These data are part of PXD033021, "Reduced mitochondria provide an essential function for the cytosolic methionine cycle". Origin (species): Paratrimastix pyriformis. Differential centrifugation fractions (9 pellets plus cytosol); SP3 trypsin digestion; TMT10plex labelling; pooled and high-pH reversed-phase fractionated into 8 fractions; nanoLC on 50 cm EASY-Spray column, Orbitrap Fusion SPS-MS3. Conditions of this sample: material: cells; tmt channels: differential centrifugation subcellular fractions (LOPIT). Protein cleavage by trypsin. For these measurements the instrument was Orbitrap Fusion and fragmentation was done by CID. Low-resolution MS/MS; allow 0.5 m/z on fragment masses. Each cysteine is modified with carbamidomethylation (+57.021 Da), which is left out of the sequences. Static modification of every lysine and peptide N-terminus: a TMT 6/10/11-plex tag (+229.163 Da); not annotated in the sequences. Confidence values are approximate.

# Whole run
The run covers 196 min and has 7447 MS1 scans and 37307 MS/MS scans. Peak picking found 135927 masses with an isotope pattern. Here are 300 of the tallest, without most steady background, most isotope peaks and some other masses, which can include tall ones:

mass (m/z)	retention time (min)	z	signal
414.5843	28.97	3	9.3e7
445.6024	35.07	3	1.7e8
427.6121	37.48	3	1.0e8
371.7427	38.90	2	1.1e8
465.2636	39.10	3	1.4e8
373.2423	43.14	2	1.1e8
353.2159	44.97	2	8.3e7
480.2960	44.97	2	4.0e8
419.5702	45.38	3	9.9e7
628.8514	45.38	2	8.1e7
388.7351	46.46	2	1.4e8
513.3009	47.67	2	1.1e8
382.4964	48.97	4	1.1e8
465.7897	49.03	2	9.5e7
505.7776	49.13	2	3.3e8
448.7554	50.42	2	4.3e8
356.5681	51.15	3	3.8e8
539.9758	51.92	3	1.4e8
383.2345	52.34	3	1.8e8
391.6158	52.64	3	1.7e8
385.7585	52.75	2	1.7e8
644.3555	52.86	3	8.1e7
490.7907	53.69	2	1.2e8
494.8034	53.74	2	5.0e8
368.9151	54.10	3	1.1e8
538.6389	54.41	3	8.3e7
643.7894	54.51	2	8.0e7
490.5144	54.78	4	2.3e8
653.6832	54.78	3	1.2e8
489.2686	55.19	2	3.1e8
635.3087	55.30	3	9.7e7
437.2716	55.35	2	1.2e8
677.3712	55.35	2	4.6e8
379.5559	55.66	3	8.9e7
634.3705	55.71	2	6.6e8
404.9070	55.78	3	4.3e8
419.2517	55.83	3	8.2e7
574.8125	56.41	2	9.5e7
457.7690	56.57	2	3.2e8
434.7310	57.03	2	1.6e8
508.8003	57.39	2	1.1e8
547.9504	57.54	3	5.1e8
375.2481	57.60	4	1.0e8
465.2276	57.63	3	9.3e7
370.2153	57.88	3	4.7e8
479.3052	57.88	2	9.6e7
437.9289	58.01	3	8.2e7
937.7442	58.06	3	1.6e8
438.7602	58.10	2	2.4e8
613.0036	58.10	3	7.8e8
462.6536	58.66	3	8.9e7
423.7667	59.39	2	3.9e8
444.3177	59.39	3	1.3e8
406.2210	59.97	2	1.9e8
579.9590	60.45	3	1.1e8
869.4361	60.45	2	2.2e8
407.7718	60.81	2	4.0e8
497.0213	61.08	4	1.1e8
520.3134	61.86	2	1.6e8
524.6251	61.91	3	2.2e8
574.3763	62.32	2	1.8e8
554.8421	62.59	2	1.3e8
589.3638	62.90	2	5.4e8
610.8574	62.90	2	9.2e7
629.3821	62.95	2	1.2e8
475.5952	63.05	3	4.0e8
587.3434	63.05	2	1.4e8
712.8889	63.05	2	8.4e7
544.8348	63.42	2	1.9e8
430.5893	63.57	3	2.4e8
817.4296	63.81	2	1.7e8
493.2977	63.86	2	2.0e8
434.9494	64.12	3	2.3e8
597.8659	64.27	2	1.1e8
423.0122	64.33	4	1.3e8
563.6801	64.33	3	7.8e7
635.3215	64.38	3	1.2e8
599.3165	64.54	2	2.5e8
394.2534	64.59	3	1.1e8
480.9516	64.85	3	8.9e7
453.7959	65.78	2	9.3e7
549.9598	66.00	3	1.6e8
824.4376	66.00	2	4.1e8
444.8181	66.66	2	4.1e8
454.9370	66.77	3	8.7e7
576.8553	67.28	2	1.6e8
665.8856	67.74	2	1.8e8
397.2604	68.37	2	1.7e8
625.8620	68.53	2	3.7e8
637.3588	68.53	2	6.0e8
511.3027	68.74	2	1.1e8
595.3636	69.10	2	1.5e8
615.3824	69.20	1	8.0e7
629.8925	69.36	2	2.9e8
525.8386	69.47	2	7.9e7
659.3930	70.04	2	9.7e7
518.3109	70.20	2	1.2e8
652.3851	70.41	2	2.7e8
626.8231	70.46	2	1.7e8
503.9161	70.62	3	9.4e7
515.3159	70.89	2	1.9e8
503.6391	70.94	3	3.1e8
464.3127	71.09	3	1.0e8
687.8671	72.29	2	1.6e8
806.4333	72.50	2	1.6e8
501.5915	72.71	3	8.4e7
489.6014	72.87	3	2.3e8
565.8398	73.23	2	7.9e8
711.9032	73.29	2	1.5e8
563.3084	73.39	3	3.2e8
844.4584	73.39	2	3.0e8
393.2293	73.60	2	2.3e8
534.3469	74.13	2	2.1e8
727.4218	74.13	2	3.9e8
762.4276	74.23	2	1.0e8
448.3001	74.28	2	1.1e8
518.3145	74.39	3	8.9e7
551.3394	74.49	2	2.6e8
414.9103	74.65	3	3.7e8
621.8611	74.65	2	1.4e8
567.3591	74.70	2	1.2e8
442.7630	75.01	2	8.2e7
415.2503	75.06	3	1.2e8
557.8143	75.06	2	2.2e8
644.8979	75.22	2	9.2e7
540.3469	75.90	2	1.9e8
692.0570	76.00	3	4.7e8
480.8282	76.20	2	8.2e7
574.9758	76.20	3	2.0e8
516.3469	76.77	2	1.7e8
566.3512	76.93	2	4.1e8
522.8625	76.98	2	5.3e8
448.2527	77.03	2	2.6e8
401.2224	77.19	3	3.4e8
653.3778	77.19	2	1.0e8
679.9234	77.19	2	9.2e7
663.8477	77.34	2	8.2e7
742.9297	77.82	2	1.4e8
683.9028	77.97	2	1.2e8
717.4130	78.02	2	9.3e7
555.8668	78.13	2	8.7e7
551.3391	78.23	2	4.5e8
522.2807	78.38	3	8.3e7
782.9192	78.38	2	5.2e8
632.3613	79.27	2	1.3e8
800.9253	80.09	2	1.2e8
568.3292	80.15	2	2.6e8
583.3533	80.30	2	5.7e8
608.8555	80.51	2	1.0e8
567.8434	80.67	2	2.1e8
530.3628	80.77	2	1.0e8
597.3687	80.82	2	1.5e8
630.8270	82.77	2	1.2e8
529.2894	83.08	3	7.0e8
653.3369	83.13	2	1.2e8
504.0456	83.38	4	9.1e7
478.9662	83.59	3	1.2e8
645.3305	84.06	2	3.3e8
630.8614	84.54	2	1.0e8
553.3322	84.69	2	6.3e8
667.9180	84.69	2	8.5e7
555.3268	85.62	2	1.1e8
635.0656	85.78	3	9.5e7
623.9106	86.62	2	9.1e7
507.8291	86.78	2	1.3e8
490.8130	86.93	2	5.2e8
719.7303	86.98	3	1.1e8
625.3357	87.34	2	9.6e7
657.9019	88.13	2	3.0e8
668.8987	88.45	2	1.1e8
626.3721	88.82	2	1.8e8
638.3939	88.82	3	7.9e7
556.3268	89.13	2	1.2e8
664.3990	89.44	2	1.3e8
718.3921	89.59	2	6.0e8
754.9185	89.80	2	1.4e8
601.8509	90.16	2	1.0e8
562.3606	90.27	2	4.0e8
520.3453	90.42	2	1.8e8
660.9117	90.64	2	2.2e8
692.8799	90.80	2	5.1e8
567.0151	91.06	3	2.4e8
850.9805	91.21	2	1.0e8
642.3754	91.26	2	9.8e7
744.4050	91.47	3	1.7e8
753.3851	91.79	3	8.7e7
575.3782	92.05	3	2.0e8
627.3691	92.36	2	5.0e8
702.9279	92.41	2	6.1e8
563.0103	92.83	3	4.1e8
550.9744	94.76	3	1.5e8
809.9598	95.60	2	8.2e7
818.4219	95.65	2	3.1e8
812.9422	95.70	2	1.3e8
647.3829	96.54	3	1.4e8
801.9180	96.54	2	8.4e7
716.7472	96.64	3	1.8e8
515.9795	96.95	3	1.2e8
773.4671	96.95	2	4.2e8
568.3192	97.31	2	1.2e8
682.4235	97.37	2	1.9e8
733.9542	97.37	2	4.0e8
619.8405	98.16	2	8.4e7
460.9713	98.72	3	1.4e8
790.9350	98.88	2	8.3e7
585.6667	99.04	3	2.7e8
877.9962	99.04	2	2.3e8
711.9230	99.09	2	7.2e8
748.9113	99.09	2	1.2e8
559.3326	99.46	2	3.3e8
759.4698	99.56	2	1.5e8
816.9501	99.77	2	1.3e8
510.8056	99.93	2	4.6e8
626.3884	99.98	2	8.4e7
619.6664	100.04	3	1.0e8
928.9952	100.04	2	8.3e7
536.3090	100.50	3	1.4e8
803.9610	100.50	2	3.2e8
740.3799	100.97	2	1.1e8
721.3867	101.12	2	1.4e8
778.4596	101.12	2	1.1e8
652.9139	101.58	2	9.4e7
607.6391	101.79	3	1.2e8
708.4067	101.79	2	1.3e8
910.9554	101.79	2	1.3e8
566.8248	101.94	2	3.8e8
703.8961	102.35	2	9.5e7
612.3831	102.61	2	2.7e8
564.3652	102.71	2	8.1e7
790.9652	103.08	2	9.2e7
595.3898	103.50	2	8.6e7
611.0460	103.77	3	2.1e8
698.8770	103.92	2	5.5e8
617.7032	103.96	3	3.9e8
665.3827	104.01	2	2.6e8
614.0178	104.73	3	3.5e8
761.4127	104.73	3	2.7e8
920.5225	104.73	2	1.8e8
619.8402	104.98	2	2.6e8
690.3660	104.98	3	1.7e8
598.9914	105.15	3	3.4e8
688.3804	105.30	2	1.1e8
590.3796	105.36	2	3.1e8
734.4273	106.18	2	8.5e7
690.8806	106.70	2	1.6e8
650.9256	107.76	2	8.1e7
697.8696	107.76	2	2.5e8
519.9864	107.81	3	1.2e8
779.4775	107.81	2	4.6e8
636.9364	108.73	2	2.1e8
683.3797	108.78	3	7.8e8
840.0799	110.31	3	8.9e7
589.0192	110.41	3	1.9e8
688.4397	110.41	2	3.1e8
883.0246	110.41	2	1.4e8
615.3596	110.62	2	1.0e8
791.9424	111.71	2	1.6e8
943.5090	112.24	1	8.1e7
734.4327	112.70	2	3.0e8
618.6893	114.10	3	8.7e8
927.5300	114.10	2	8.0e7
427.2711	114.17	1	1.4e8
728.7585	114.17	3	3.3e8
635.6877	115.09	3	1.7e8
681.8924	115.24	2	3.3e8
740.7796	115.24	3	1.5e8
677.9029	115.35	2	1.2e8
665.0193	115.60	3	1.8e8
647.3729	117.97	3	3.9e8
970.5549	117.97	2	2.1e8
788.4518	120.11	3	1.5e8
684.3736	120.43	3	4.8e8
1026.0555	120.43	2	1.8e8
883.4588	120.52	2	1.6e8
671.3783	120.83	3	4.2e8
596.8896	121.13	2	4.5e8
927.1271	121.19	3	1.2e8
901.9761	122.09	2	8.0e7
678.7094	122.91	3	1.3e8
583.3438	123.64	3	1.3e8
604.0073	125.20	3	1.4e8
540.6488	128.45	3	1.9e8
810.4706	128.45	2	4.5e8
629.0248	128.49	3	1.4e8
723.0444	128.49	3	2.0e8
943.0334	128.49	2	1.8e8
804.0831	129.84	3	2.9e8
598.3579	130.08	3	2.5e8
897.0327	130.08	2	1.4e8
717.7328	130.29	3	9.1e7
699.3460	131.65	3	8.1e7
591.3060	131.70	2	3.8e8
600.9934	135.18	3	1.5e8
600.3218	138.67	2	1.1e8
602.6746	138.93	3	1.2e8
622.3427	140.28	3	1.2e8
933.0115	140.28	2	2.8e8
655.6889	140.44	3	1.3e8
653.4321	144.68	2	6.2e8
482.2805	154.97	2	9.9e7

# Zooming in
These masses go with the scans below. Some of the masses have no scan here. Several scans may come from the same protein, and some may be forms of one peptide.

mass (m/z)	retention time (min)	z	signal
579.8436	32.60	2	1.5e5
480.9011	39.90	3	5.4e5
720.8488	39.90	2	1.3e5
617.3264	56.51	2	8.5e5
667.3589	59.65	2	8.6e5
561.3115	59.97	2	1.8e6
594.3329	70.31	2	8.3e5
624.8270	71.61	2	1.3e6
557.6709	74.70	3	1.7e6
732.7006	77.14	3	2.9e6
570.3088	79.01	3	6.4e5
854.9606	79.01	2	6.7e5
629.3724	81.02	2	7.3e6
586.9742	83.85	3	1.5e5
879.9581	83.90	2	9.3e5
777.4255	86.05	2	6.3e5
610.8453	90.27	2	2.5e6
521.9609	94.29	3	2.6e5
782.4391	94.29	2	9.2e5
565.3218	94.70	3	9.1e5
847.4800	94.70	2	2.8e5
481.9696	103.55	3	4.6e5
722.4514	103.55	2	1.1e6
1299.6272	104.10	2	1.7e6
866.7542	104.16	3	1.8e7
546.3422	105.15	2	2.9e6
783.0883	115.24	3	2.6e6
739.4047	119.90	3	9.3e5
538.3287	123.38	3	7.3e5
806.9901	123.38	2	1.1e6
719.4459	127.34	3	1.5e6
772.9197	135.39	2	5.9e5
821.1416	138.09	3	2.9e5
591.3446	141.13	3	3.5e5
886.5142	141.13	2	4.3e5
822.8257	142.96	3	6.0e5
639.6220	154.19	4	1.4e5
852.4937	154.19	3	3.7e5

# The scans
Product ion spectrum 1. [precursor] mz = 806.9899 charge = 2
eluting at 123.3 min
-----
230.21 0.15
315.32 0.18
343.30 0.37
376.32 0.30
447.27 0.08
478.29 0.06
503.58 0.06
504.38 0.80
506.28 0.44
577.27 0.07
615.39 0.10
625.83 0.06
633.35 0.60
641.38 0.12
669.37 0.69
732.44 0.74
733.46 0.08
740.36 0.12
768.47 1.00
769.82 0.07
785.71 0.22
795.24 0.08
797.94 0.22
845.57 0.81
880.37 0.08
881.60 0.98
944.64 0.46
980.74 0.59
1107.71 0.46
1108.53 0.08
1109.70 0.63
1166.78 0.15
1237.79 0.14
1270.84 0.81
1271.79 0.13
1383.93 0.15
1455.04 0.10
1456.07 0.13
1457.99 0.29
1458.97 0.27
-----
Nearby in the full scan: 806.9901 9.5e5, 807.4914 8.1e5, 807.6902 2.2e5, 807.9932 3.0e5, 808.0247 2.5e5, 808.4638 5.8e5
Ions assigned: y1 (376.32) | y2 (447.27) | y3 (504.38) | y4 (633.35) | y5 (732.44) | y6 (845.57) | y7 (944.64) | y8 (1107.71) | y9 (1270.84) | b1 (343.30) | b2 (506.28) | b3 (669.37) | b4 (768.47) | b5 (881.60) | b6 (980.74) | b7 (1109.70) | b8 (1166.78) | b9 (1237.79) | y4-18 (615.39) | a1 (315.32) | a2 (478.29) | a3 (641.38) | a4 (740.36) | parent-18^2 (797.94) | y5 13C (733.46) | y8 13C (1108.53) | y9 13C (1271.79)
Best candidate: IYYVIVEGAK (99%)
Protein: DNA polymerase (PAPYR_2300, A0ABQ8UT51)

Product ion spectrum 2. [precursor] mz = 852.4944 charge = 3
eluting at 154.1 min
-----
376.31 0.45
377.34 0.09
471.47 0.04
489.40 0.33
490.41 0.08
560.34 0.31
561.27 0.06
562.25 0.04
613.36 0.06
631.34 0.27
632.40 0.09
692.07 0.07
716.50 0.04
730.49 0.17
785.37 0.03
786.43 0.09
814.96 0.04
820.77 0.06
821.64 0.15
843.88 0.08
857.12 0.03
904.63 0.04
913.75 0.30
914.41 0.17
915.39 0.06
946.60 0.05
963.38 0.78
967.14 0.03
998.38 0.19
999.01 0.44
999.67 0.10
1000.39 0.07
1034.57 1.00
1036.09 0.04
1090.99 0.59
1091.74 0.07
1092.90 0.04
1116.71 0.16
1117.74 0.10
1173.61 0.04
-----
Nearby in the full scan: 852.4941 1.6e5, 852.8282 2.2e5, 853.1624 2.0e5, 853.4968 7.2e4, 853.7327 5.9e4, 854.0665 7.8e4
Ions assigned: y1 (376.31) | y2 (489.40) | y3 (560.34) | y4 (631.34) | y5 (730.49) | y12^2 (692.07) | b6 (786.43) | b7 (946.60) | b9 (1116.71) | b10 (1173.61) | b15^2 (821.64) | b16^2 (857.12) | b17^2 (913.75) | b18^2 (963.38) | b19^2 (999.01) | b21^2 (1090.99) | y4-18 (613.36) | b17-18^2 (904.63) | y1 13C (377.34) | y2 13C (490.41) | y3 13C (561.27) | y4 13C (632.40) | b9 13C (1117.74)
Best candidate: TLSLAACGLGPQDGAALVAALK (99%)
Protein: DENN (AEX-3) domain (PAPYR_1368, A0ABQ8UUY3)

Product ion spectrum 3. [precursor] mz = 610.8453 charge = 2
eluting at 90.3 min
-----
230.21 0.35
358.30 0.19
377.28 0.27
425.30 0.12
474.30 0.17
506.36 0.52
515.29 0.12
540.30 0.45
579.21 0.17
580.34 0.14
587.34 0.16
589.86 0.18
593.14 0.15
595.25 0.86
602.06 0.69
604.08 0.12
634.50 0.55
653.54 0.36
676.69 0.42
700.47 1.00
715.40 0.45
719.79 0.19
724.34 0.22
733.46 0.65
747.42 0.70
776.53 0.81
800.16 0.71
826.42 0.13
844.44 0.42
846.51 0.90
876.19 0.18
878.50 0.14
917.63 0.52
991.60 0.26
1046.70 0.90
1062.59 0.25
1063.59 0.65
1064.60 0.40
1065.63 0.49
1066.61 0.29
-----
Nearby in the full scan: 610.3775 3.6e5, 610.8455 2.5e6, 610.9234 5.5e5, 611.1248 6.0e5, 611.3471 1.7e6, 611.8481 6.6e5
Ions assigned: y4 (474.30) | y5 (587.34) | y6 (715.40) | y7 (844.44) | b1 (377.28) | b2 (506.36) | b3 (634.50) | b4 (747.42) | b5 (846.51) | b6 (917.63) | b7 (1046.70) | y7-18 (826.42) | y6^2 or y3-17 (358.30) | parent-18^2 (602.06)
Best candidate: FEQLVAER (99%)
Protein: Uncharacterized protein (PAPYR_629, A0ABQ8UZ27)

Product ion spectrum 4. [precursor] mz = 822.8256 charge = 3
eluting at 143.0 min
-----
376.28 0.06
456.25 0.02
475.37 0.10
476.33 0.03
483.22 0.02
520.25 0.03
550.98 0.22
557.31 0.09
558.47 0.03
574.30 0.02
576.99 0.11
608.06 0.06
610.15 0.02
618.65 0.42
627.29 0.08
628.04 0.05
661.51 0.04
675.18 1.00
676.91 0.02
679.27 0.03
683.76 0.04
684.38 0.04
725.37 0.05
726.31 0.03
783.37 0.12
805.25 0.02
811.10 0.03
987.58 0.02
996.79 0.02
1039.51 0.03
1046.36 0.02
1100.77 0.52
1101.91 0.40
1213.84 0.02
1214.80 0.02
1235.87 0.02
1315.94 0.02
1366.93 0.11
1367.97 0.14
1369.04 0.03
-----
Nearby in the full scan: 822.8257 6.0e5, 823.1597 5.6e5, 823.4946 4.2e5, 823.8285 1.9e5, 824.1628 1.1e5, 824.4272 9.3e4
Ions assigned: y1 (376.28) | y2 (475.37) | y4 (661.51) | y8 (1100.77) | y8^2 (550.98) | y9 (1213.84) | b3 (557.31) | b5 (725.37) | b8 (1039.51) | b9^2 (576.99) | b10^2 (627.29) | b11 (1366.93) | b18^2 (1046.36) | b10-18 (1235.87) | b10-18^2 (618.65) | b11-18^2 (675.18) | b17-18^2 (987.58) | y2 13C (476.33) | b3 13C (558.47) | b5 13C (726.31) | y8 13C (1101.91)
Best candidate: LTIPAEGQLTIPINDSVVK (99%)
Protein: DENN (AEX-3) domain (PAPYR_1368, A0ABQ8UUY3)

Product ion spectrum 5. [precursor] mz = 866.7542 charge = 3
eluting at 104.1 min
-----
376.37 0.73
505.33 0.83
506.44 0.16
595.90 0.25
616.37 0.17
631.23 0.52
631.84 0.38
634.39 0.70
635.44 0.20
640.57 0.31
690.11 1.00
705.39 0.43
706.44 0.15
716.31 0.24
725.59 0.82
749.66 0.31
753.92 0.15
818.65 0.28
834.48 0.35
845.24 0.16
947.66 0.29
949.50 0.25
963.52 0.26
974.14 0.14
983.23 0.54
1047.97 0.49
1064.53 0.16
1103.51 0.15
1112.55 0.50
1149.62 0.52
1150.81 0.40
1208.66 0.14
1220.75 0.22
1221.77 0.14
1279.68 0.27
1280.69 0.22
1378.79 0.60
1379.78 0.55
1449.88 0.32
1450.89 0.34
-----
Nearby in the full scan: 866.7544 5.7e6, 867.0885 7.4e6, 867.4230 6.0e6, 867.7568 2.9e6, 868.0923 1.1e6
Ions assigned: y1 (376.37) | y2 (505.33) | y3 (634.39) | y4 (705.39) | y5 (834.48) | y6 (963.52) | y8 (1149.62) | y9 (1220.75) | b7 (949.50) | b8 (1064.53) | b10 (1208.66) | b11 (1279.68) | b11^2 (640.57) | b12 (1378.79) | b12^2 (690.11) | b13 (1449.88) | b13^2 (725.59) | b14^2 (753.92) | b15^2 (818.65) | b17^2 (947.66) | b18^2 (983.23) | y3-18 (616.37) | b10-18^2 (595.90) | b13-18^2 (716.31) | b18-18^2 (974.14) | y2 13C (506.44) | y3 13C (635.44) | y4 13C (706.44) | y8 13C (1150.81) | y9 13C (1221.77) | b11 13C (1280.69) | b12 13C (1379.78) | b13 13C (1450.89)
Best candidate: EGGFESLDGSAVAGEEEAEEK (99%)
Protein: Ribosome assembly factor mrt4 (PAPYR_3132, A0ABQ8UUV4)

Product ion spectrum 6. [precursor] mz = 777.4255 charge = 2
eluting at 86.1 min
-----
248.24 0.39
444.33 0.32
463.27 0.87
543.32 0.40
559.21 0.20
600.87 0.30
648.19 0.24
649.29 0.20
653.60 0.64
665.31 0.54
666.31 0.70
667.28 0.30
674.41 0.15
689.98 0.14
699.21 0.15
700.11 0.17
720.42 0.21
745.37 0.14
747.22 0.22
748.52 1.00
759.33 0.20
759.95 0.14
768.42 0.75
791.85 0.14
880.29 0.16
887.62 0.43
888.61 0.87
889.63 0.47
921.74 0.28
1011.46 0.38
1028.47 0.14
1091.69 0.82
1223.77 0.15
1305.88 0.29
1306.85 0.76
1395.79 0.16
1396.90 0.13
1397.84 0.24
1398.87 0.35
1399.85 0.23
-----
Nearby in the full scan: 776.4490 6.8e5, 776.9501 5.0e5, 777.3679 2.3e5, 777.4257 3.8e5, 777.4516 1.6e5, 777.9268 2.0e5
Ions assigned: y2 (463.27) | y5 (720.42) | y6 (880.29) | y7 (1011.46) | y9 (1223.77) | b2 (444.33) | b3 (543.32) | b4 (674.41) | parent-18^2 (768.42)
Best candidate: TLVMCAADSK (99%)
Protein: DENN (AEX-3) domain (PAPYR_1368, A0ABQ8UUY3)

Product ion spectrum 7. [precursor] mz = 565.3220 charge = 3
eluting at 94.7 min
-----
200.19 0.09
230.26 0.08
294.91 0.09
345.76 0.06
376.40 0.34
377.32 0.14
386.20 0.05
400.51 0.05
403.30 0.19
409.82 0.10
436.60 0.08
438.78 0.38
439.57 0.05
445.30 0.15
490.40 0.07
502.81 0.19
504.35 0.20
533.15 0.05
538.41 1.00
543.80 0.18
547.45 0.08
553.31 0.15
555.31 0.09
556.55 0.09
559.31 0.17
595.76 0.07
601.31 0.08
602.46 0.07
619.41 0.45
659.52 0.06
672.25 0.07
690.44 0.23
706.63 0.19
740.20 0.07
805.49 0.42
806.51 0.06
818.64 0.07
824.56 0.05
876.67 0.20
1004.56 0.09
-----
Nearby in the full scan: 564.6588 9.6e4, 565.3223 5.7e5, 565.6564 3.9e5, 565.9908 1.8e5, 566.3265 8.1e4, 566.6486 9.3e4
Ions assigned: y1 (376.40) | y2 (504.35) | y3 (619.41) | y4 (690.44) | y4^2 (345.76) | y5 (818.64) | y5^2 (409.82) | y6^2 (445.30) | b5 (805.49) | b5^2 (403.30) | b6 (876.67) | b6^2 (438.78) | b7 (1004.56) | b7^2 (502.81) | b8^2 (538.41) | b9^2 (595.76) | y3-18 (601.31) | parent-18^3 (559.31) | b5 13C (806.51)
Best candidate: YEALVAQADQK (99%)
Protein: Uncharacterized protein (PAPYR_629, A0ABQ8UZ27)

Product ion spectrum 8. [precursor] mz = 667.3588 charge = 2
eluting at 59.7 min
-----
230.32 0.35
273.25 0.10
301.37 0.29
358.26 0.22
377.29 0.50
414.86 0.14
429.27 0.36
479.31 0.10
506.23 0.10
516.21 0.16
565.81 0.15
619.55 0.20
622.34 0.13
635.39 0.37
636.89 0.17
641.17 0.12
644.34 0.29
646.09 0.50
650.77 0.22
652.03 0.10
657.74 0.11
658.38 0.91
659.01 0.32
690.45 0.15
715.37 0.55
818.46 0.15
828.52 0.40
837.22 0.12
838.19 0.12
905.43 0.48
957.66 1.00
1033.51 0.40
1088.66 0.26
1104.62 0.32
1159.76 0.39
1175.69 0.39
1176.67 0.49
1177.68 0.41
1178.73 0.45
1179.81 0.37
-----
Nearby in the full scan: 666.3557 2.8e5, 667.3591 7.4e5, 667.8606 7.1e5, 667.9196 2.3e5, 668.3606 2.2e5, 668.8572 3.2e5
Ions assigned: y3 (377.29) | y4 (506.23) | y5 (619.55) | y6 (690.45) | y7 (818.46) | y8 (905.43) | y9 (1033.51) | b1 (301.37) | b2 (429.27) | b3 (516.21) | b4 (644.34) | b5 (715.37) | b6 (828.52) | b7 (957.66) | b8 (1088.66) | b9 (1159.76) | a1 (273.25) | parent-18^2 (658.38)
Best candidate: AQSQALEMAR (99%)
Protein: Uncharacterized protein (PAPYR_629, A0ABQ8UZ27)

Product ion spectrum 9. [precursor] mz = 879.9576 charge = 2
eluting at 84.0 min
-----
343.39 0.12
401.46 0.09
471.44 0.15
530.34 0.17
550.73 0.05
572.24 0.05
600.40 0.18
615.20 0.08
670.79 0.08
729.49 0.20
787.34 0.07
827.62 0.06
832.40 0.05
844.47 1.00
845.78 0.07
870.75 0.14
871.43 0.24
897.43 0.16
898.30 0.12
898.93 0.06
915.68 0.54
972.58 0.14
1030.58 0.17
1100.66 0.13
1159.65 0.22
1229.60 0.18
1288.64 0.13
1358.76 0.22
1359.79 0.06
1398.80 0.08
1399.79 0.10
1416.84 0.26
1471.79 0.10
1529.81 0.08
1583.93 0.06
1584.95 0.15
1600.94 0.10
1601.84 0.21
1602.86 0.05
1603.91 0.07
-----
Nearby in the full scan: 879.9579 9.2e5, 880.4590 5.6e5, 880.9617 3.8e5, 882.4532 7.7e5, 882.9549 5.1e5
Ions assigned: y3 (401.46) | y4 (530.34) | y7 (915.68) | y8 (1030.58) | y9 (1159.65) | y10 (1288.64) | y11 (1416.84) | b1 (343.39) | b2 (471.44) | b3 (600.40) | b4 (729.49) | b5 (844.47) | b6 (972.58) | b7 (1100.66) | b8 (1229.60) | b9 (1358.76) | b10 (1471.79) | b11 (1584.95) | y11-18 (1398.80) | y11-17 (1399.79) | b5-17 (827.62) | b9 13C (1359.79)
Best candidate: IQEEDQQEELLR (99%)
Protein: Meiosis-specific nuclear structural protein 1 (PAPYR_3544, A0ABQ8UR29)

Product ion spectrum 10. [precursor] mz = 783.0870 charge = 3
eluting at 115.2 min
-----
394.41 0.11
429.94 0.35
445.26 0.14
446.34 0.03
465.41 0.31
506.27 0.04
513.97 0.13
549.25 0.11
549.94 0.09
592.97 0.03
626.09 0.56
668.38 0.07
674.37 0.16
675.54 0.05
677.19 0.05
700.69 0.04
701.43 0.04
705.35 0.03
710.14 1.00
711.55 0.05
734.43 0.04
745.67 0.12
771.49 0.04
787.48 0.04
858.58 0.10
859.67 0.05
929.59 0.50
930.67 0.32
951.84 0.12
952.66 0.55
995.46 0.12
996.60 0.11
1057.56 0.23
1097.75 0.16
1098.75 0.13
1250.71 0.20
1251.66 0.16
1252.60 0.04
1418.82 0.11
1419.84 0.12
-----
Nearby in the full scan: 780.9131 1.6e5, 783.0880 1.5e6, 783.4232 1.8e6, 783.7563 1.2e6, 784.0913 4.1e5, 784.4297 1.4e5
Ions assigned: y4 (445.26) | y10 (995.46) | y13 (1250.71) | y13^2 (626.09) | y15 (1418.82) | y15^2 (710.14) | y16^2 (745.67) | b2 (506.27) | b4 (674.37) | b5 (787.48) | b5^2 (394.41) | b6 (858.58) | b6^2 (429.94) | b7 (929.59) | b7^2 (465.41) | b8^2 (513.97) | b9 (1097.75) | b12^2 (677.19) | b18^2 (951.84) | b20^2 (1057.56) | y4 13C (446.34) | b4 13C (675.54) | b6 13C (859.67) | b7 13C (930.67) | b9 13C (1098.75) | y13 13C (1251.66) | y15 13C (1419.84)
Best candidate: YIPALAAPAPSAPAHSGTPISE (90%)
Protein: Reticulon-like protein (PAPYR_1995, A0ABQ8UQI9)

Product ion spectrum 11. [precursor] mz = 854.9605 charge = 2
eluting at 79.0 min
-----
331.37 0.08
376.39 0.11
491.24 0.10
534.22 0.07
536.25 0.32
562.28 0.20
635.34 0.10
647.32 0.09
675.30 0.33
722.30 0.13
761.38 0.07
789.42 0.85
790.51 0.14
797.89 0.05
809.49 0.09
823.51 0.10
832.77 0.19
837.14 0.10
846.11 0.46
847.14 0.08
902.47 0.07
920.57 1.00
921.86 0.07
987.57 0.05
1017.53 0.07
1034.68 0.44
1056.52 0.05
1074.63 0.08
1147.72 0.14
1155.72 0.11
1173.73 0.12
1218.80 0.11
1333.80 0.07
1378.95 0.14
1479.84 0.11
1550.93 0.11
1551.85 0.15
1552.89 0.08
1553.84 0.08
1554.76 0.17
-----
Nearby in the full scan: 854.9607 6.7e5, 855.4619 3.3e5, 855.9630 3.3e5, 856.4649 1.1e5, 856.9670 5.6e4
Ions assigned: y1 (376.39) | y2 (536.25) | y3 (635.34) | y4 (722.30) | y5 (823.51) | y6 (920.57) | y7 (1034.68) | y8 (1147.72) | y9 (1218.80) | y10 (1378.95) | b1 (331.37) | b2 (491.24) | b3 (562.28) | b4 (675.30) | b5 (789.42) | b7 (987.57) | b8 (1074.63) | b9 (1173.73) | b10 (1333.80) | y6-18 (902.47) | y7-17 (1017.53) | b8-18 (1056.52) | b9-18 (1155.72) | a3 (534.22) | a4 (647.32) | a5 (761.38) | parent-18^2 (846.11) | b5 13C (790.51)
Best candidate: TCALNPTSVCK (99%)
Protein: DENN (AEX-3) domain (PAPYR_1368, A0ABQ8UUY3)

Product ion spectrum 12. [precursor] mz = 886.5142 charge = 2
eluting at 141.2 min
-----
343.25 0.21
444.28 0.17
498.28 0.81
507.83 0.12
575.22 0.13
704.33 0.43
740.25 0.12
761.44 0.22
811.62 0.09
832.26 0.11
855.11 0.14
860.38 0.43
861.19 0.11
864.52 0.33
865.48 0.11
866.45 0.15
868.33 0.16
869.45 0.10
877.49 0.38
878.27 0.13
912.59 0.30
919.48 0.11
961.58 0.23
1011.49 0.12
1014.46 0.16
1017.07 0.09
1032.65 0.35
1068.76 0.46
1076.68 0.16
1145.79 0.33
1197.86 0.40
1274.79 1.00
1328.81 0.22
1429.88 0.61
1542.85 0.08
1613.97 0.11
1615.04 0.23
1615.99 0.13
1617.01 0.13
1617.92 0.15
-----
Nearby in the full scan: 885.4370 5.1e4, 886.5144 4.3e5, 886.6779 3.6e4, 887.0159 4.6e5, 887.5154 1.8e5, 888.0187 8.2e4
Ions assigned: y4 (498.28) | y6 (740.25) | y7 (811.62) | y8 (912.59) | y9 (1011.49) | y10 (1068.76) | y11 (1197.86) | y12 (1328.81) | y13 (1429.88) | b1 (343.25) | b2 (444.28) | b3 (575.22) | b4 (704.33) | b5 (761.44) | b6 (860.38) | b7 (961.58) | b8 (1032.65) | b9 (1145.79) | b10 (1274.79) | b8-18 (1014.46) | parent-18^2 (877.49) | b6 13C (861.19)
Best candidate: LTMEGVTALEPILR (99%)
Protein: DENN (AEX-3) domain (PAPYR_1368, A0ABQ8UUY3)

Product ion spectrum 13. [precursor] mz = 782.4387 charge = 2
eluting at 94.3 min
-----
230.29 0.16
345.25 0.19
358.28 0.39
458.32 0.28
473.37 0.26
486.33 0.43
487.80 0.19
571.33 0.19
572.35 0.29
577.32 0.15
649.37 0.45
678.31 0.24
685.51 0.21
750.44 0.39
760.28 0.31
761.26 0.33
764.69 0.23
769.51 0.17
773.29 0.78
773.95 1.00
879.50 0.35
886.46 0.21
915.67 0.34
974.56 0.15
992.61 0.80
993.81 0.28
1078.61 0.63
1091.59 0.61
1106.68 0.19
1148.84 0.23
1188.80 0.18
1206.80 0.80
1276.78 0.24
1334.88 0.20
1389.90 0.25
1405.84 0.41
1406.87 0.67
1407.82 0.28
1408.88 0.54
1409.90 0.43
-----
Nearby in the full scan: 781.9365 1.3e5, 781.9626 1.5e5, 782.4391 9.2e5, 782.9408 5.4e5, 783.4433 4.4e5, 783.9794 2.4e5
Ions assigned: y4 (473.37) | y5 (572.35) | y6 (685.51) | y8 (915.67) | y9 (1078.61) | y10 (1206.80) | b1 (358.28) | b2 (486.33) | b3 (649.37) | b5 (879.50) | b6 (992.61) | b7 (1091.59) | b8 (1148.84) | b9 (1276.78) | b10 (1389.90) | y7-17 (769.51) | b6-18 (974.56) | a2 (458.32) | a4 (750.44) | parent-18^2 (773.29)
Best candidate: QQYETLVGQLR (99%)
Protein: Uncharacterized protein (PAPYR_629, A0ABQ8UZ27)

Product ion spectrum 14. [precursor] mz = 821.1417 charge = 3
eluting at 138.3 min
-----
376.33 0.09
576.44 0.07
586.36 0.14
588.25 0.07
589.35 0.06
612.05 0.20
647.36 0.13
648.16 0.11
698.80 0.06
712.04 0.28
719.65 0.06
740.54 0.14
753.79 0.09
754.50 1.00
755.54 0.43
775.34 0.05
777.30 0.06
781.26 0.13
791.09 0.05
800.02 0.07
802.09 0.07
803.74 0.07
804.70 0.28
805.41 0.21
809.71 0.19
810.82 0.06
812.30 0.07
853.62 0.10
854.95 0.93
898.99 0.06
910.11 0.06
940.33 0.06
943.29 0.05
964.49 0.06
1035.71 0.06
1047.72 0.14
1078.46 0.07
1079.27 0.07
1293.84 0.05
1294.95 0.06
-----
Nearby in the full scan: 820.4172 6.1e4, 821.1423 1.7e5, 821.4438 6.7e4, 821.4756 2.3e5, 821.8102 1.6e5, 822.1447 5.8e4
Ions assigned: y1 (376.33) | y3 (586.36) | y5 (754.50) | y6 (853.62) | b6 (809.71) | b10^2 (612.05) | b11 (1293.84) | b12^2 (712.04) | b13^2 (740.54) | b14^2 (805.41) | b15^2 (854.95) | b11^2 or y11-17^2 (647.36) | y5 13C (755.54) | b6 13C (810.82)
Best candidate: AGPLQIVNEAAEGEVPAPIK (90%)
Protein: Ribosome assembly factor mrt4 (PAPYR_3132, A0ABQ8UUV4)

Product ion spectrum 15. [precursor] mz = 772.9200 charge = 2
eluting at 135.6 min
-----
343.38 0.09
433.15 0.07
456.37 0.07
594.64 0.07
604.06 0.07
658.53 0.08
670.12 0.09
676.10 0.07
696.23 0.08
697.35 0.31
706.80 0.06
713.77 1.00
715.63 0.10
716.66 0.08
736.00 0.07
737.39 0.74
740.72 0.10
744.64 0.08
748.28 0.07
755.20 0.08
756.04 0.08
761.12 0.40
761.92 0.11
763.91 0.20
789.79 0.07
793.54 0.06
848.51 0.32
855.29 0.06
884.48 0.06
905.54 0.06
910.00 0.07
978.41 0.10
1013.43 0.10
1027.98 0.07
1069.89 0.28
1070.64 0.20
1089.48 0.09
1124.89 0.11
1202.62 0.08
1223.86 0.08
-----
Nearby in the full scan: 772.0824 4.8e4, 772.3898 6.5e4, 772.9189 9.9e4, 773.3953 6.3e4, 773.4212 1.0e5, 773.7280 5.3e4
Ions assigned: y5 (697.35) | y8 (1089.48) | y9 (1202.62) | b1 (343.38) | b2 (456.37) | b5 (848.51) | b8 (1223.86) | b4-18 (715.63) | b6-17 (978.41) | parent-18^2 (763.91)
Best candidate: LLYNDFEVFR (70%)
Protein: snRNA transcription factor (PAPYR_8918, A0ABQ8U9M4), if the peptide is right

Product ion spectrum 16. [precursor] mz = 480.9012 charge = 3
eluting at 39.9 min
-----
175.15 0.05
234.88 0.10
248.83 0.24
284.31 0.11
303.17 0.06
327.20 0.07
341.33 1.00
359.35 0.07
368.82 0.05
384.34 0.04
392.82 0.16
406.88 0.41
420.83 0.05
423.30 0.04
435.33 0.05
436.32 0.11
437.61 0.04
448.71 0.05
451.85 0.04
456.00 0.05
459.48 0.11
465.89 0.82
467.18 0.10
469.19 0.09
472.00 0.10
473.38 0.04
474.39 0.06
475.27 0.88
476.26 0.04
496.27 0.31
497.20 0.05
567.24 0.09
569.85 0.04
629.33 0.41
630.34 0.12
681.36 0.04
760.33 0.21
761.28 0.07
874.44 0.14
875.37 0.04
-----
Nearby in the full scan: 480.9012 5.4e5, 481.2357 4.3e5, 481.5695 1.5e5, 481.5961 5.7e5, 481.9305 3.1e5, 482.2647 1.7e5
Ions assigned: y1 (175.15) | y2 (303.17) | y4 (629.33) | y5 (760.33) | y6 (874.44) | y6^2 (437.61) | y7^2 (473.38) | b1 (359.35) | b2 (496.27) | b2^2 (248.83) | b3 (567.24) | b3^2 (284.31) | b4 (681.36) | b4^2 (341.33) | b5^2 (406.88) | b7^2 (569.85) | parent-18^3 (475.27) | b2 13C (497.20) | y4 13C (630.34) | y5 13C (761.28) | y6 13C (875.37)
Best candidate: EHANMYYQR (99%)
Protein: DENN (AEX-3) domain (PAPYR_1368, A0ABQ8UUY3)

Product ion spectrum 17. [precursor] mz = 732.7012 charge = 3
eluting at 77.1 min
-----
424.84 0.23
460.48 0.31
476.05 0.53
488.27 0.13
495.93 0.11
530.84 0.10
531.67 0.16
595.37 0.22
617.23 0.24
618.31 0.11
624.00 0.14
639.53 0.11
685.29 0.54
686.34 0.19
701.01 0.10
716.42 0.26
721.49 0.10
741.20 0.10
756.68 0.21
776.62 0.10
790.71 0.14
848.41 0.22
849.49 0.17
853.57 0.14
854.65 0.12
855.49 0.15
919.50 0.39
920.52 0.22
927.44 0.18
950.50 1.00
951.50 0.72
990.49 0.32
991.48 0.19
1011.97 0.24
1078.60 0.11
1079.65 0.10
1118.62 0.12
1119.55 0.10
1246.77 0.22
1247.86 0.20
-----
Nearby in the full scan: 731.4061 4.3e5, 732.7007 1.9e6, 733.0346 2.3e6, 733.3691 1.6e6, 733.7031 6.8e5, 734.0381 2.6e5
Ions assigned: y4 (488.27) | y5 (617.23) | y6 (716.42) | y7 (853.57) | y8 (950.50) | y8^2 (476.05) | y9 (1078.60) | y11^2 (639.53) | y13^2 (756.68) | y16^2 (927.44) | b4 (685.29) | b5 (848.41) | b5^2 (424.84) | b6 (919.50) | b6^2 (460.48) | b7 (990.49) | b7^2 (495.93) | b8 (1118.62) | b9^2 (624.00) | b11^2 (741.20) | b12^2 (790.71) | b16^2 (1011.97) | y9-18^2 (530.84) | y5 13C (618.31) | b4 13C (686.34) | b6 13C (920.52) | y8 13C (951.50) | b7 13C (991.48) | b8 13C (1119.55)
Best candidate: NPEDYAAQQPHVELAER (99%)
Protein: DNA polymerase (PAPYR_2300, A0ABQ8UT51)

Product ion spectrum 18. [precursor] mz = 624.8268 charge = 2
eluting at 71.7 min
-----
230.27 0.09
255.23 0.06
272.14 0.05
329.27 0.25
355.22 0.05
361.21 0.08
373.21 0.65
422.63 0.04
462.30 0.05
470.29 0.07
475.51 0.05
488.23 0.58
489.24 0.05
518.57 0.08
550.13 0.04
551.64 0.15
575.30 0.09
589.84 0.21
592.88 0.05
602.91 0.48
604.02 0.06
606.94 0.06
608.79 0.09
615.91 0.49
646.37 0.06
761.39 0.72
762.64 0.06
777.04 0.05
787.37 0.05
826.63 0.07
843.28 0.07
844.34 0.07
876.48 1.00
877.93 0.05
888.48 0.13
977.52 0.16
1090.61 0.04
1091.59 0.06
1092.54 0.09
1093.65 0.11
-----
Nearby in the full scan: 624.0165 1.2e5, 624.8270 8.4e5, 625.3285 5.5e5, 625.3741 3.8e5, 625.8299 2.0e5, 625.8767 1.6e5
Ions assigned: y2 (272.14) | y3 (373.21) | y4 (488.23) | y7 (787.37) | y8 (888.48) | b1 (361.21) | b2 (462.30) | b3 (575.30) | b4 (646.37) | b5 (761.39) | b6 (876.48) | b7 (977.52) | y2-17 (255.23) | y3-18 (355.22) | y4-18 (470.29) | parent-18^2 (615.91) | y4 13C (489.24)
Best candidate: MTLADDTPR (99%)
Protein: DENN (AEX-3) domain (PAPYR_1368, A0ABQ8UUY3)

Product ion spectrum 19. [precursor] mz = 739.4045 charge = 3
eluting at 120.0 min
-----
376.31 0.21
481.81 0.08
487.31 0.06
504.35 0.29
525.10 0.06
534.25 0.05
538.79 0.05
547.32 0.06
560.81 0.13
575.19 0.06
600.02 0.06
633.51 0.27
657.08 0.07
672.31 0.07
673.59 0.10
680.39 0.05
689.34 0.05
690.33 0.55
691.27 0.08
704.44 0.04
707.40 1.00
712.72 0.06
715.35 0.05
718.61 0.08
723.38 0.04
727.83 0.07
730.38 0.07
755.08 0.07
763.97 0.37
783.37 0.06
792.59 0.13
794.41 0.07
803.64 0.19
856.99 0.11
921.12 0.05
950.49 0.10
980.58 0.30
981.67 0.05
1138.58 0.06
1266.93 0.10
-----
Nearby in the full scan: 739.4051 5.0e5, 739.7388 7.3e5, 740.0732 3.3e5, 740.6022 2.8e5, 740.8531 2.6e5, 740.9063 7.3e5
Ions assigned: y1 (376.31) | y2 (504.35) | y3 (633.51) | y4 (690.33) | y5 (803.64) | y6 (950.49) | b4 (680.39) | b5 (794.41) | b7 (980.58) | b8^2 (534.25) | b9 (1138.58) | b10 (1266.93) | b11^2 (707.40) | b12^2 (763.97) | b13^2 (792.59) | b14^2 (856.99) | b15^2 (921.12) | y2-17 (487.31) | b9-18^2 (560.81) | b12-18^2 (755.08) | y4 13C (691.27) | b7 13C (981.67)
Best candidate: SYSLNSVSAQFLGEQK (99%)
Protein: DNA polymerase (PAPYR_2300, A0ABQ8UT51)

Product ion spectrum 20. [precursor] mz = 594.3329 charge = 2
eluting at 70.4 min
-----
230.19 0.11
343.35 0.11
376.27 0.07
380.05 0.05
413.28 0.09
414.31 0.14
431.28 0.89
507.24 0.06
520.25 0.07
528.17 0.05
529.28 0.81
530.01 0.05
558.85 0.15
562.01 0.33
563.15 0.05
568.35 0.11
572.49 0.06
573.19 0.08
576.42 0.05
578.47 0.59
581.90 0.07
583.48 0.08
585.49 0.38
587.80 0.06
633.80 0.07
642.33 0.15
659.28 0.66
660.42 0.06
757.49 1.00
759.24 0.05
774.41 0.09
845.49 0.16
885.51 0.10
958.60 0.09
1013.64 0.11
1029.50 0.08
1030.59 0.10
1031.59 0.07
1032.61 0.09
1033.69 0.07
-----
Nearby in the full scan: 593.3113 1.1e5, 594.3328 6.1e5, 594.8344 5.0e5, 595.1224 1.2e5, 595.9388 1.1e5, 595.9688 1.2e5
Ions assigned: y3 (431.28) | y5 (659.28) | y6 (774.41) | y7 (845.49) | b1 (343.35) | b2 (414.31) | b3 (529.28) | b5 (757.49) | b6 (885.51) | b7 (1013.64) | y3-18 (413.28) | y5-17 or b4 (642.33) | parent-18^2 (585.49) | y5 13C (660.42)
Best candidate: LADLDQQR (99%)
Protein: Uncharacterized protein (PAPYR_629, A0ABQ8UZ27)

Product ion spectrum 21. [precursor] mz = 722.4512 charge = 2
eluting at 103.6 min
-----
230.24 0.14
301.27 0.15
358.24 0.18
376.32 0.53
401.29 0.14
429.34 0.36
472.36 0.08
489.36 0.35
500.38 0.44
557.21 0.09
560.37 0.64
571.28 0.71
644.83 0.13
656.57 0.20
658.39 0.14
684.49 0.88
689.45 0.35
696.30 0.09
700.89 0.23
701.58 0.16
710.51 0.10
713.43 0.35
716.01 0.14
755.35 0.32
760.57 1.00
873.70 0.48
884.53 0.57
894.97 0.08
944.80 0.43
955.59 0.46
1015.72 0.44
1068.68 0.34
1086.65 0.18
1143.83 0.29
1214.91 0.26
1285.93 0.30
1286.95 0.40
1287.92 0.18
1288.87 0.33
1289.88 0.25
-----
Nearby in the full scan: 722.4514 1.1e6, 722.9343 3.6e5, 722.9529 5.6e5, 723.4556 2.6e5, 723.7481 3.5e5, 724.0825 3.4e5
Ions assigned: y1 (376.32) | y2 (489.36) | y3 (560.37) | y4 (689.45) | y5 (760.57) | y6 (873.70) | y7 (944.80) | y8 (1015.72) | y9 (1086.65) | y10 (1143.83) | b1 (301.27) | b2 (358.24) | b3 (429.34) | b4 (500.38) | b5 (571.28) | b6 (684.49) | b8 (884.53) | b9 (955.59) | b10 (1068.68) | a3 (401.29) | parent-18^2 (713.43)
Best candidate: AGAAAIAEALK (99%)
Protein: DENN (AEX-3) domain (PAPYR_1368, A0ABQ8UUY3)

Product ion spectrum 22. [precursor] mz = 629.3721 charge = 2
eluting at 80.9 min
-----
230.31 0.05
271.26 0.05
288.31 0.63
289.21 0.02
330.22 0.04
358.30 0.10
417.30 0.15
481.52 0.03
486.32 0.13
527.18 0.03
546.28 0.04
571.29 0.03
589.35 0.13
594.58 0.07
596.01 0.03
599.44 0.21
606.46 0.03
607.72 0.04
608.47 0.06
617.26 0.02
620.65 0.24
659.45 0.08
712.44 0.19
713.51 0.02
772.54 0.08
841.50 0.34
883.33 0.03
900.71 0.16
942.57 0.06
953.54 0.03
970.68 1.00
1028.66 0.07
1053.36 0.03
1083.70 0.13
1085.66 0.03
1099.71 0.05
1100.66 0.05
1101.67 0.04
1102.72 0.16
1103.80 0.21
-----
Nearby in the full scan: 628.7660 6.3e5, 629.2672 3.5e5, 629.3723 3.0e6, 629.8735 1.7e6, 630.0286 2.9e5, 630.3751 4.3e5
Ions assigned: y2 (288.31) | y3 (417.30) | y4 (546.28) | y5 (659.45) | y6 (772.54) | y7 (900.71) | b1 (358.30) | b2 (486.32) | b3 (599.44) | b4 (712.44) | b5 (841.50) | b6 (970.68) | b7 (1083.70) | y2-17 (271.26) | b6-17 (953.54) | a6 (942.57) | parent-18^2 (620.65) | b4 13C (713.51)
Best candidate: QQIIEEIR (99%)
Protein: Ribosome assembly factor mrt4 (PAPYR_3132, A0ABQ8UUV4)

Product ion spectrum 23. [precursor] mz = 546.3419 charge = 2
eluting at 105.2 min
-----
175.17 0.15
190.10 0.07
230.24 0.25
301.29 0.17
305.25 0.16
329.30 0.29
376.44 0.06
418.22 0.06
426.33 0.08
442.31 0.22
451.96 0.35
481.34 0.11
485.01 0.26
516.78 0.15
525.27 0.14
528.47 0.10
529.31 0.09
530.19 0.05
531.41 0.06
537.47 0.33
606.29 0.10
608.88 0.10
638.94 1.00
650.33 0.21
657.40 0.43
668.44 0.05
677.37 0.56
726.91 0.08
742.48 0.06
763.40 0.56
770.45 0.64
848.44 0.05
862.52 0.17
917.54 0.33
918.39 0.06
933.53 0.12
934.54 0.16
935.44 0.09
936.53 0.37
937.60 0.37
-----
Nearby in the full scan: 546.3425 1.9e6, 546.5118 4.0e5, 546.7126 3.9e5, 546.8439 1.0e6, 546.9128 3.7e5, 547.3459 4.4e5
Ions assigned: y1 (175.17) | y5 (650.33) | y6 (763.40) | b1 (329.30) | b2 (442.31) | b3 (529.31) | b4 (657.40) | b5 (770.45) | b6 (917.54) | y3-17 (418.22) | a1 (301.29) | a5 (742.48) | parent-18^2 (537.47) | b6 13C (918.39)
Best candidate: VISQLFR (99%)
Protein: DNA polymerase (PAPYR_2300, A0ABQ8UT51)

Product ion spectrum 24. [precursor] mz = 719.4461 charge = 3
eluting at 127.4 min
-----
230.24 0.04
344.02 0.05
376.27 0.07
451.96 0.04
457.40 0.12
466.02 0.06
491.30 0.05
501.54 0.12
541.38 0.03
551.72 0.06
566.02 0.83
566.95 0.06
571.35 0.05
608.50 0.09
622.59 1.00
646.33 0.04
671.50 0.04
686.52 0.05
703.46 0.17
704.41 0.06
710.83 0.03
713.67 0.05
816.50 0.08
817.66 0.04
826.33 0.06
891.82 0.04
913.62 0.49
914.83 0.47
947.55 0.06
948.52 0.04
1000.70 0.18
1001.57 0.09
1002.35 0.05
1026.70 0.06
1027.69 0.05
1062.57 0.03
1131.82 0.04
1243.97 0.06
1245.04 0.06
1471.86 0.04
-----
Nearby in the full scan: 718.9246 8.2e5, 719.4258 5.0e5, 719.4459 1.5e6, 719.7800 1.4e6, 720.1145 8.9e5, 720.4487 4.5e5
Ions assigned: y6 (646.33) | y7 (703.46) | y8 (816.50) | y9 (913.62) | y9^2 (457.40) | y10 (1026.70) | b2 (686.52) | b2^2 (344.02) | b4^2 (466.02) | b5^2 (501.54) | b6^2 (566.02) | b7 (1243.97) | b7^2 (622.59) | b13^2 (891.82) | y5-18 (571.35) | parent-18^3 (713.67) | y7 13C (704.41) | y8 13C (817.66) | b7 13C (1245.04)
Best candidate: VKPFAELPLGGTILSR (99%)
Protein: DENN (AEX-3) domain (PAPYR_1368, A0ABQ8UUY3)

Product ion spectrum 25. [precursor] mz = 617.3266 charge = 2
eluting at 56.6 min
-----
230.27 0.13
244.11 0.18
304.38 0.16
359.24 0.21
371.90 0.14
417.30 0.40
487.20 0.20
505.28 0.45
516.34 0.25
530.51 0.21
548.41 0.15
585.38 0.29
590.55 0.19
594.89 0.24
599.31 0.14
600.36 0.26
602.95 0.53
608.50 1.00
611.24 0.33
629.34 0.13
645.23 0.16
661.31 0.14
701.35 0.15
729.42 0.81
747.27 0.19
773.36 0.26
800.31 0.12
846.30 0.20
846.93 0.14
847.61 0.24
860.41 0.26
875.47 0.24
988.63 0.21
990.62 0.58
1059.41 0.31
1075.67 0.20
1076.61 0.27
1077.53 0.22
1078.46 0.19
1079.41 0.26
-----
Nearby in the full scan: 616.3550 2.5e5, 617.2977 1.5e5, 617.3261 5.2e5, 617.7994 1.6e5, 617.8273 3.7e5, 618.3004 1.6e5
Ions assigned: y4 (505.28) | y6 (747.27) | y7 (875.47) | b1 (359.24) | b2 (487.20) | b3 (600.36) | b4 (729.42) | b5 (860.41) | b6 (988.63) | b7 (1059.41) | parent-18^2 (608.50)
Best candidate: EQLEMQAR (99%)
Protein: Uncharacterized protein (PAPYR_629, A0ABQ8UZ27)

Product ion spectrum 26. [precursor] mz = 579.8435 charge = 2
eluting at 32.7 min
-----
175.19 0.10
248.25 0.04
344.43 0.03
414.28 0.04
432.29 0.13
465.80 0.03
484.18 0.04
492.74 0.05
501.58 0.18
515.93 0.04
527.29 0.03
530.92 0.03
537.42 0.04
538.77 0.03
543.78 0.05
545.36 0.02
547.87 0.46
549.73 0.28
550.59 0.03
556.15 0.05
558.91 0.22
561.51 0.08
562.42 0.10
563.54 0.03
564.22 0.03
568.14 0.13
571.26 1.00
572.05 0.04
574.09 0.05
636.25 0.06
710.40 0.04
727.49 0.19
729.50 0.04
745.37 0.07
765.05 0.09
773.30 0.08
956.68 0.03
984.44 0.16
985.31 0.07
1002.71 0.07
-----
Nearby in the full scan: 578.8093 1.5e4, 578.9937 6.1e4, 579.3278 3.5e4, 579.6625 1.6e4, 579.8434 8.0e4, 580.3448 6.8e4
Ions assigned: y1 (175.19) | y3 (432.29) | y6 (773.30) | b4 (727.49) | b6 (984.44) | y3-18 (414.28) | b4-17 (710.40) | a6 (956.68) | parent-18^2 (571.26) | b6 13C (985.31)
Best candidate: RIVEQER (35%) / VLREQER (5%)
More than one peptide fits the precursor and some of the fragments.
Protein: Meiosis-specific nuclear structural protein 1 (PAPYR_3544, A0ABQ8UR29), if the peptide is right

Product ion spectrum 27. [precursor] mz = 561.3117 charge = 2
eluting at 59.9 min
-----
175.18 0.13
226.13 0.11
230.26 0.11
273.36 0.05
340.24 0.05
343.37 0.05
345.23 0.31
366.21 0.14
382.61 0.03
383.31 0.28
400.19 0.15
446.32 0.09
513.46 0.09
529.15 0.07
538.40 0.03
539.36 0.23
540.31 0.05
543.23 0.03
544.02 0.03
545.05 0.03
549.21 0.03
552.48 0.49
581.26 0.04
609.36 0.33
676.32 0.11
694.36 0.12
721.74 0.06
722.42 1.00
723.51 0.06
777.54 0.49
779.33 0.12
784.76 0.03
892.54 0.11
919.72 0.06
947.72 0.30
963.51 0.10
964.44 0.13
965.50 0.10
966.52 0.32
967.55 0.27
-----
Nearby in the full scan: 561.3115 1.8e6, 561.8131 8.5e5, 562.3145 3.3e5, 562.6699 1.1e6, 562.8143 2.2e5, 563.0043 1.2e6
Ions assigned: y1 (175.18) | y3 (400.19) | y4 (513.46) | y5 (676.32) | y6 (777.54) | b1 (345.23) | b2 (446.32) | b3 (609.36) | b4 (722.42) | b6 (947.72) | y3-17 (383.31) | a3 (581.26) | parent-18^2 (552.48) | b4 13C (723.51)
Best candidate: DTYLPQR (98%)
Protein: DNA polymerase (PAPYR_2300, A0ABQ8UT51)

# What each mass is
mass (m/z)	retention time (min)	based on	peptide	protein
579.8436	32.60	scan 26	RIVEQER (only a guess)	Meiosis-specific nuclear structural protein 1 (A0ABQ8UR29), if the peptide is right
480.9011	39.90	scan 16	EHANMYYQR	DENN (AEX-3) domain (A0ABQ8UUY3)
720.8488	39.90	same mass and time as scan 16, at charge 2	EHANMYYQR	DENN (AEX-3) domain (A0ABQ8UUY3)
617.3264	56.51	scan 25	EQLEMQAR	Uncharacterized protein (A0ABQ8UZ27)
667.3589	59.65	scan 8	AQSQALEMAR	Uncharacterized protein (A0ABQ8UZ27)
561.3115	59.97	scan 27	DTYLPQR	DNA polymerase (A0ABQ8UT51)
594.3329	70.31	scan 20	LADLDQQR	Uncharacterized protein (A0ABQ8UZ27)
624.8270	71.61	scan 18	MTLADDTPR	DENN (AEX-3) domain (A0ABQ8UUY3)
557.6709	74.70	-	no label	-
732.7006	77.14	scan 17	NPEDYAAQQPHVELAER	DNA polymerase (A0ABQ8UT51)
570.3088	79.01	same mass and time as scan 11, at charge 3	TCALNPTSVCK	DENN (AEX-3) domain (A0ABQ8UUY3)
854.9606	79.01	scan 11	TCALNPTSVCK	DENN (AEX-3) domain (A0ABQ8UUY3)
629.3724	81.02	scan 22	QQIIEEIR	Ribosome assembly factor mrt4 (A0ABQ8UUV4)
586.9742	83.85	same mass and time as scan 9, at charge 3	IQEEDQQEELLR	Meiosis-specific nuclear structural protein 1 (A0ABQ8UR29)
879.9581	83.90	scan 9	IQEEDQQEELLR	Meiosis-specific nuclear structural protein 1 (A0ABQ8UR29)
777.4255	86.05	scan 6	TLVMCAADSK	DENN (AEX-3) domain (A0ABQ8UUY3)
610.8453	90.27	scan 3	FEQLVAER	Uncharacterized protein (A0ABQ8UZ27)
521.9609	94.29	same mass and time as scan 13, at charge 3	QQYETLVGQLR	Uncharacterized protein (A0ABQ8UZ27)
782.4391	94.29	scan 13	QQYETLVGQLR	Uncharacterized protein (A0ABQ8UZ27)
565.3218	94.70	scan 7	YEALVAQADQK	Uncharacterized protein (A0ABQ8UZ27)
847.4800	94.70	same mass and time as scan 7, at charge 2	YEALVAQADQK	Uncharacterized protein (A0ABQ8UZ27)
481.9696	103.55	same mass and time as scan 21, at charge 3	AGAAAIAEALK	DENN (AEX-3) domain (A0ABQ8UUY3)
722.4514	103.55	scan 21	AGAAAIAEALK	DENN (AEX-3) domain (A0ABQ8UUY3)
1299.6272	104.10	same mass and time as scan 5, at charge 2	EGGFESLDGSAVAGEEEAEEK	Ribosome assembly factor mrt4 (A0ABQ8UUV4)
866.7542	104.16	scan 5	EGGFESLDGSAVAGEEEAEEK	Ribosome assembly factor mrt4 (A0ABQ8UUV4)
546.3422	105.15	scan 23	VISQLFR	DNA polymerase (A0ABQ8UT51)
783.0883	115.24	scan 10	YIPALAAPAPSAPAHSGTPISE	Reticulon-like protein (A0ABQ8UQI9)
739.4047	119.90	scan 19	SYSLNSVSAQFLGEQK	DNA polymerase (A0ABQ8UT51)
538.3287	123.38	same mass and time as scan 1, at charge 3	IYYVIVEGAK	DNA polymerase (A0ABQ8UT51)
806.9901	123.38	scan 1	IYYVIVEGAK	DNA polymerase (A0ABQ8UT51)
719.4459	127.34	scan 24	VKPFAELPLGGTILSR	DENN (AEX-3) domain (A0ABQ8UUY3)
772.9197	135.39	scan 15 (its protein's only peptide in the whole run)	LLYNDFEVFR (uncertain)	snRNA transcription factor (A0ABQ8U9M4), if the peptide is right (rests on one peptide)
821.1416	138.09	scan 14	AGPLQIVNEAAEGEVPAPIK	Ribosome assembly factor mrt4 (A0ABQ8UUV4)
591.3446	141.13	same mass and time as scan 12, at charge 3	LTMEGVTALEPILR	DENN (AEX-3) domain (A0ABQ8UUY3)
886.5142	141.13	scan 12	LTMEGVTALEPILR	DENN (AEX-3) domain (A0ABQ8UUY3)
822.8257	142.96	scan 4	LTIPAEGQLTIPINDSVVK	DENN (AEX-3) domain (A0ABQ8UUY3)
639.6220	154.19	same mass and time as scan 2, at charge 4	TLSLAACGLGPQDGAALVAALK	DENN (AEX-3) domain (A0ABQ8UUY3)
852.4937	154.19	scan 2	TLSLAACGLGPQDGAALVAALK	DENN (AEX-3) domain (A0ABQ8UUY3)

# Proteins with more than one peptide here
- Scans 1, 17, 19, 23 and 27: 5 peptides of DNA polymerase (PAPYR_2300, A0ABQ8UT51). These scans cover residues 450-465, 494-500, 533-539, 867-883 and 899-908 of its 1203 residues.
- Scans 2, 4, 6, 11, 12, 16, 18, 21 and 24: 9 peptides of DENN (AEX-3) domain (PAPYR_1368, A0ABQ8UUY3). These scans cover residues 117-125, 151-166, 413-431, 590-598, 1041-1050, 1148-1158, 1604-1617, 1747-1757 and 1849-1870 of its 2133 residues.
- Scans 3, 7, 8, 13, 20 and 25: 6 peptides of Uncharacterized protein (PAPYR_629, A0ABQ8UZ27). These scans cover residues 1365-1372, 1883-1890, 2384-2393, 3012-3022, 3210-3217 and 3263-3273 of its 3689 residues.
- Scans 5, 14 and 22: 3 peptides of Ribosome assembly factor mrt4 (PAPYR_3132, A0ABQ8UUV4). These scans cover residues 24-31, 138-157 and 224-244 of its 251 residues.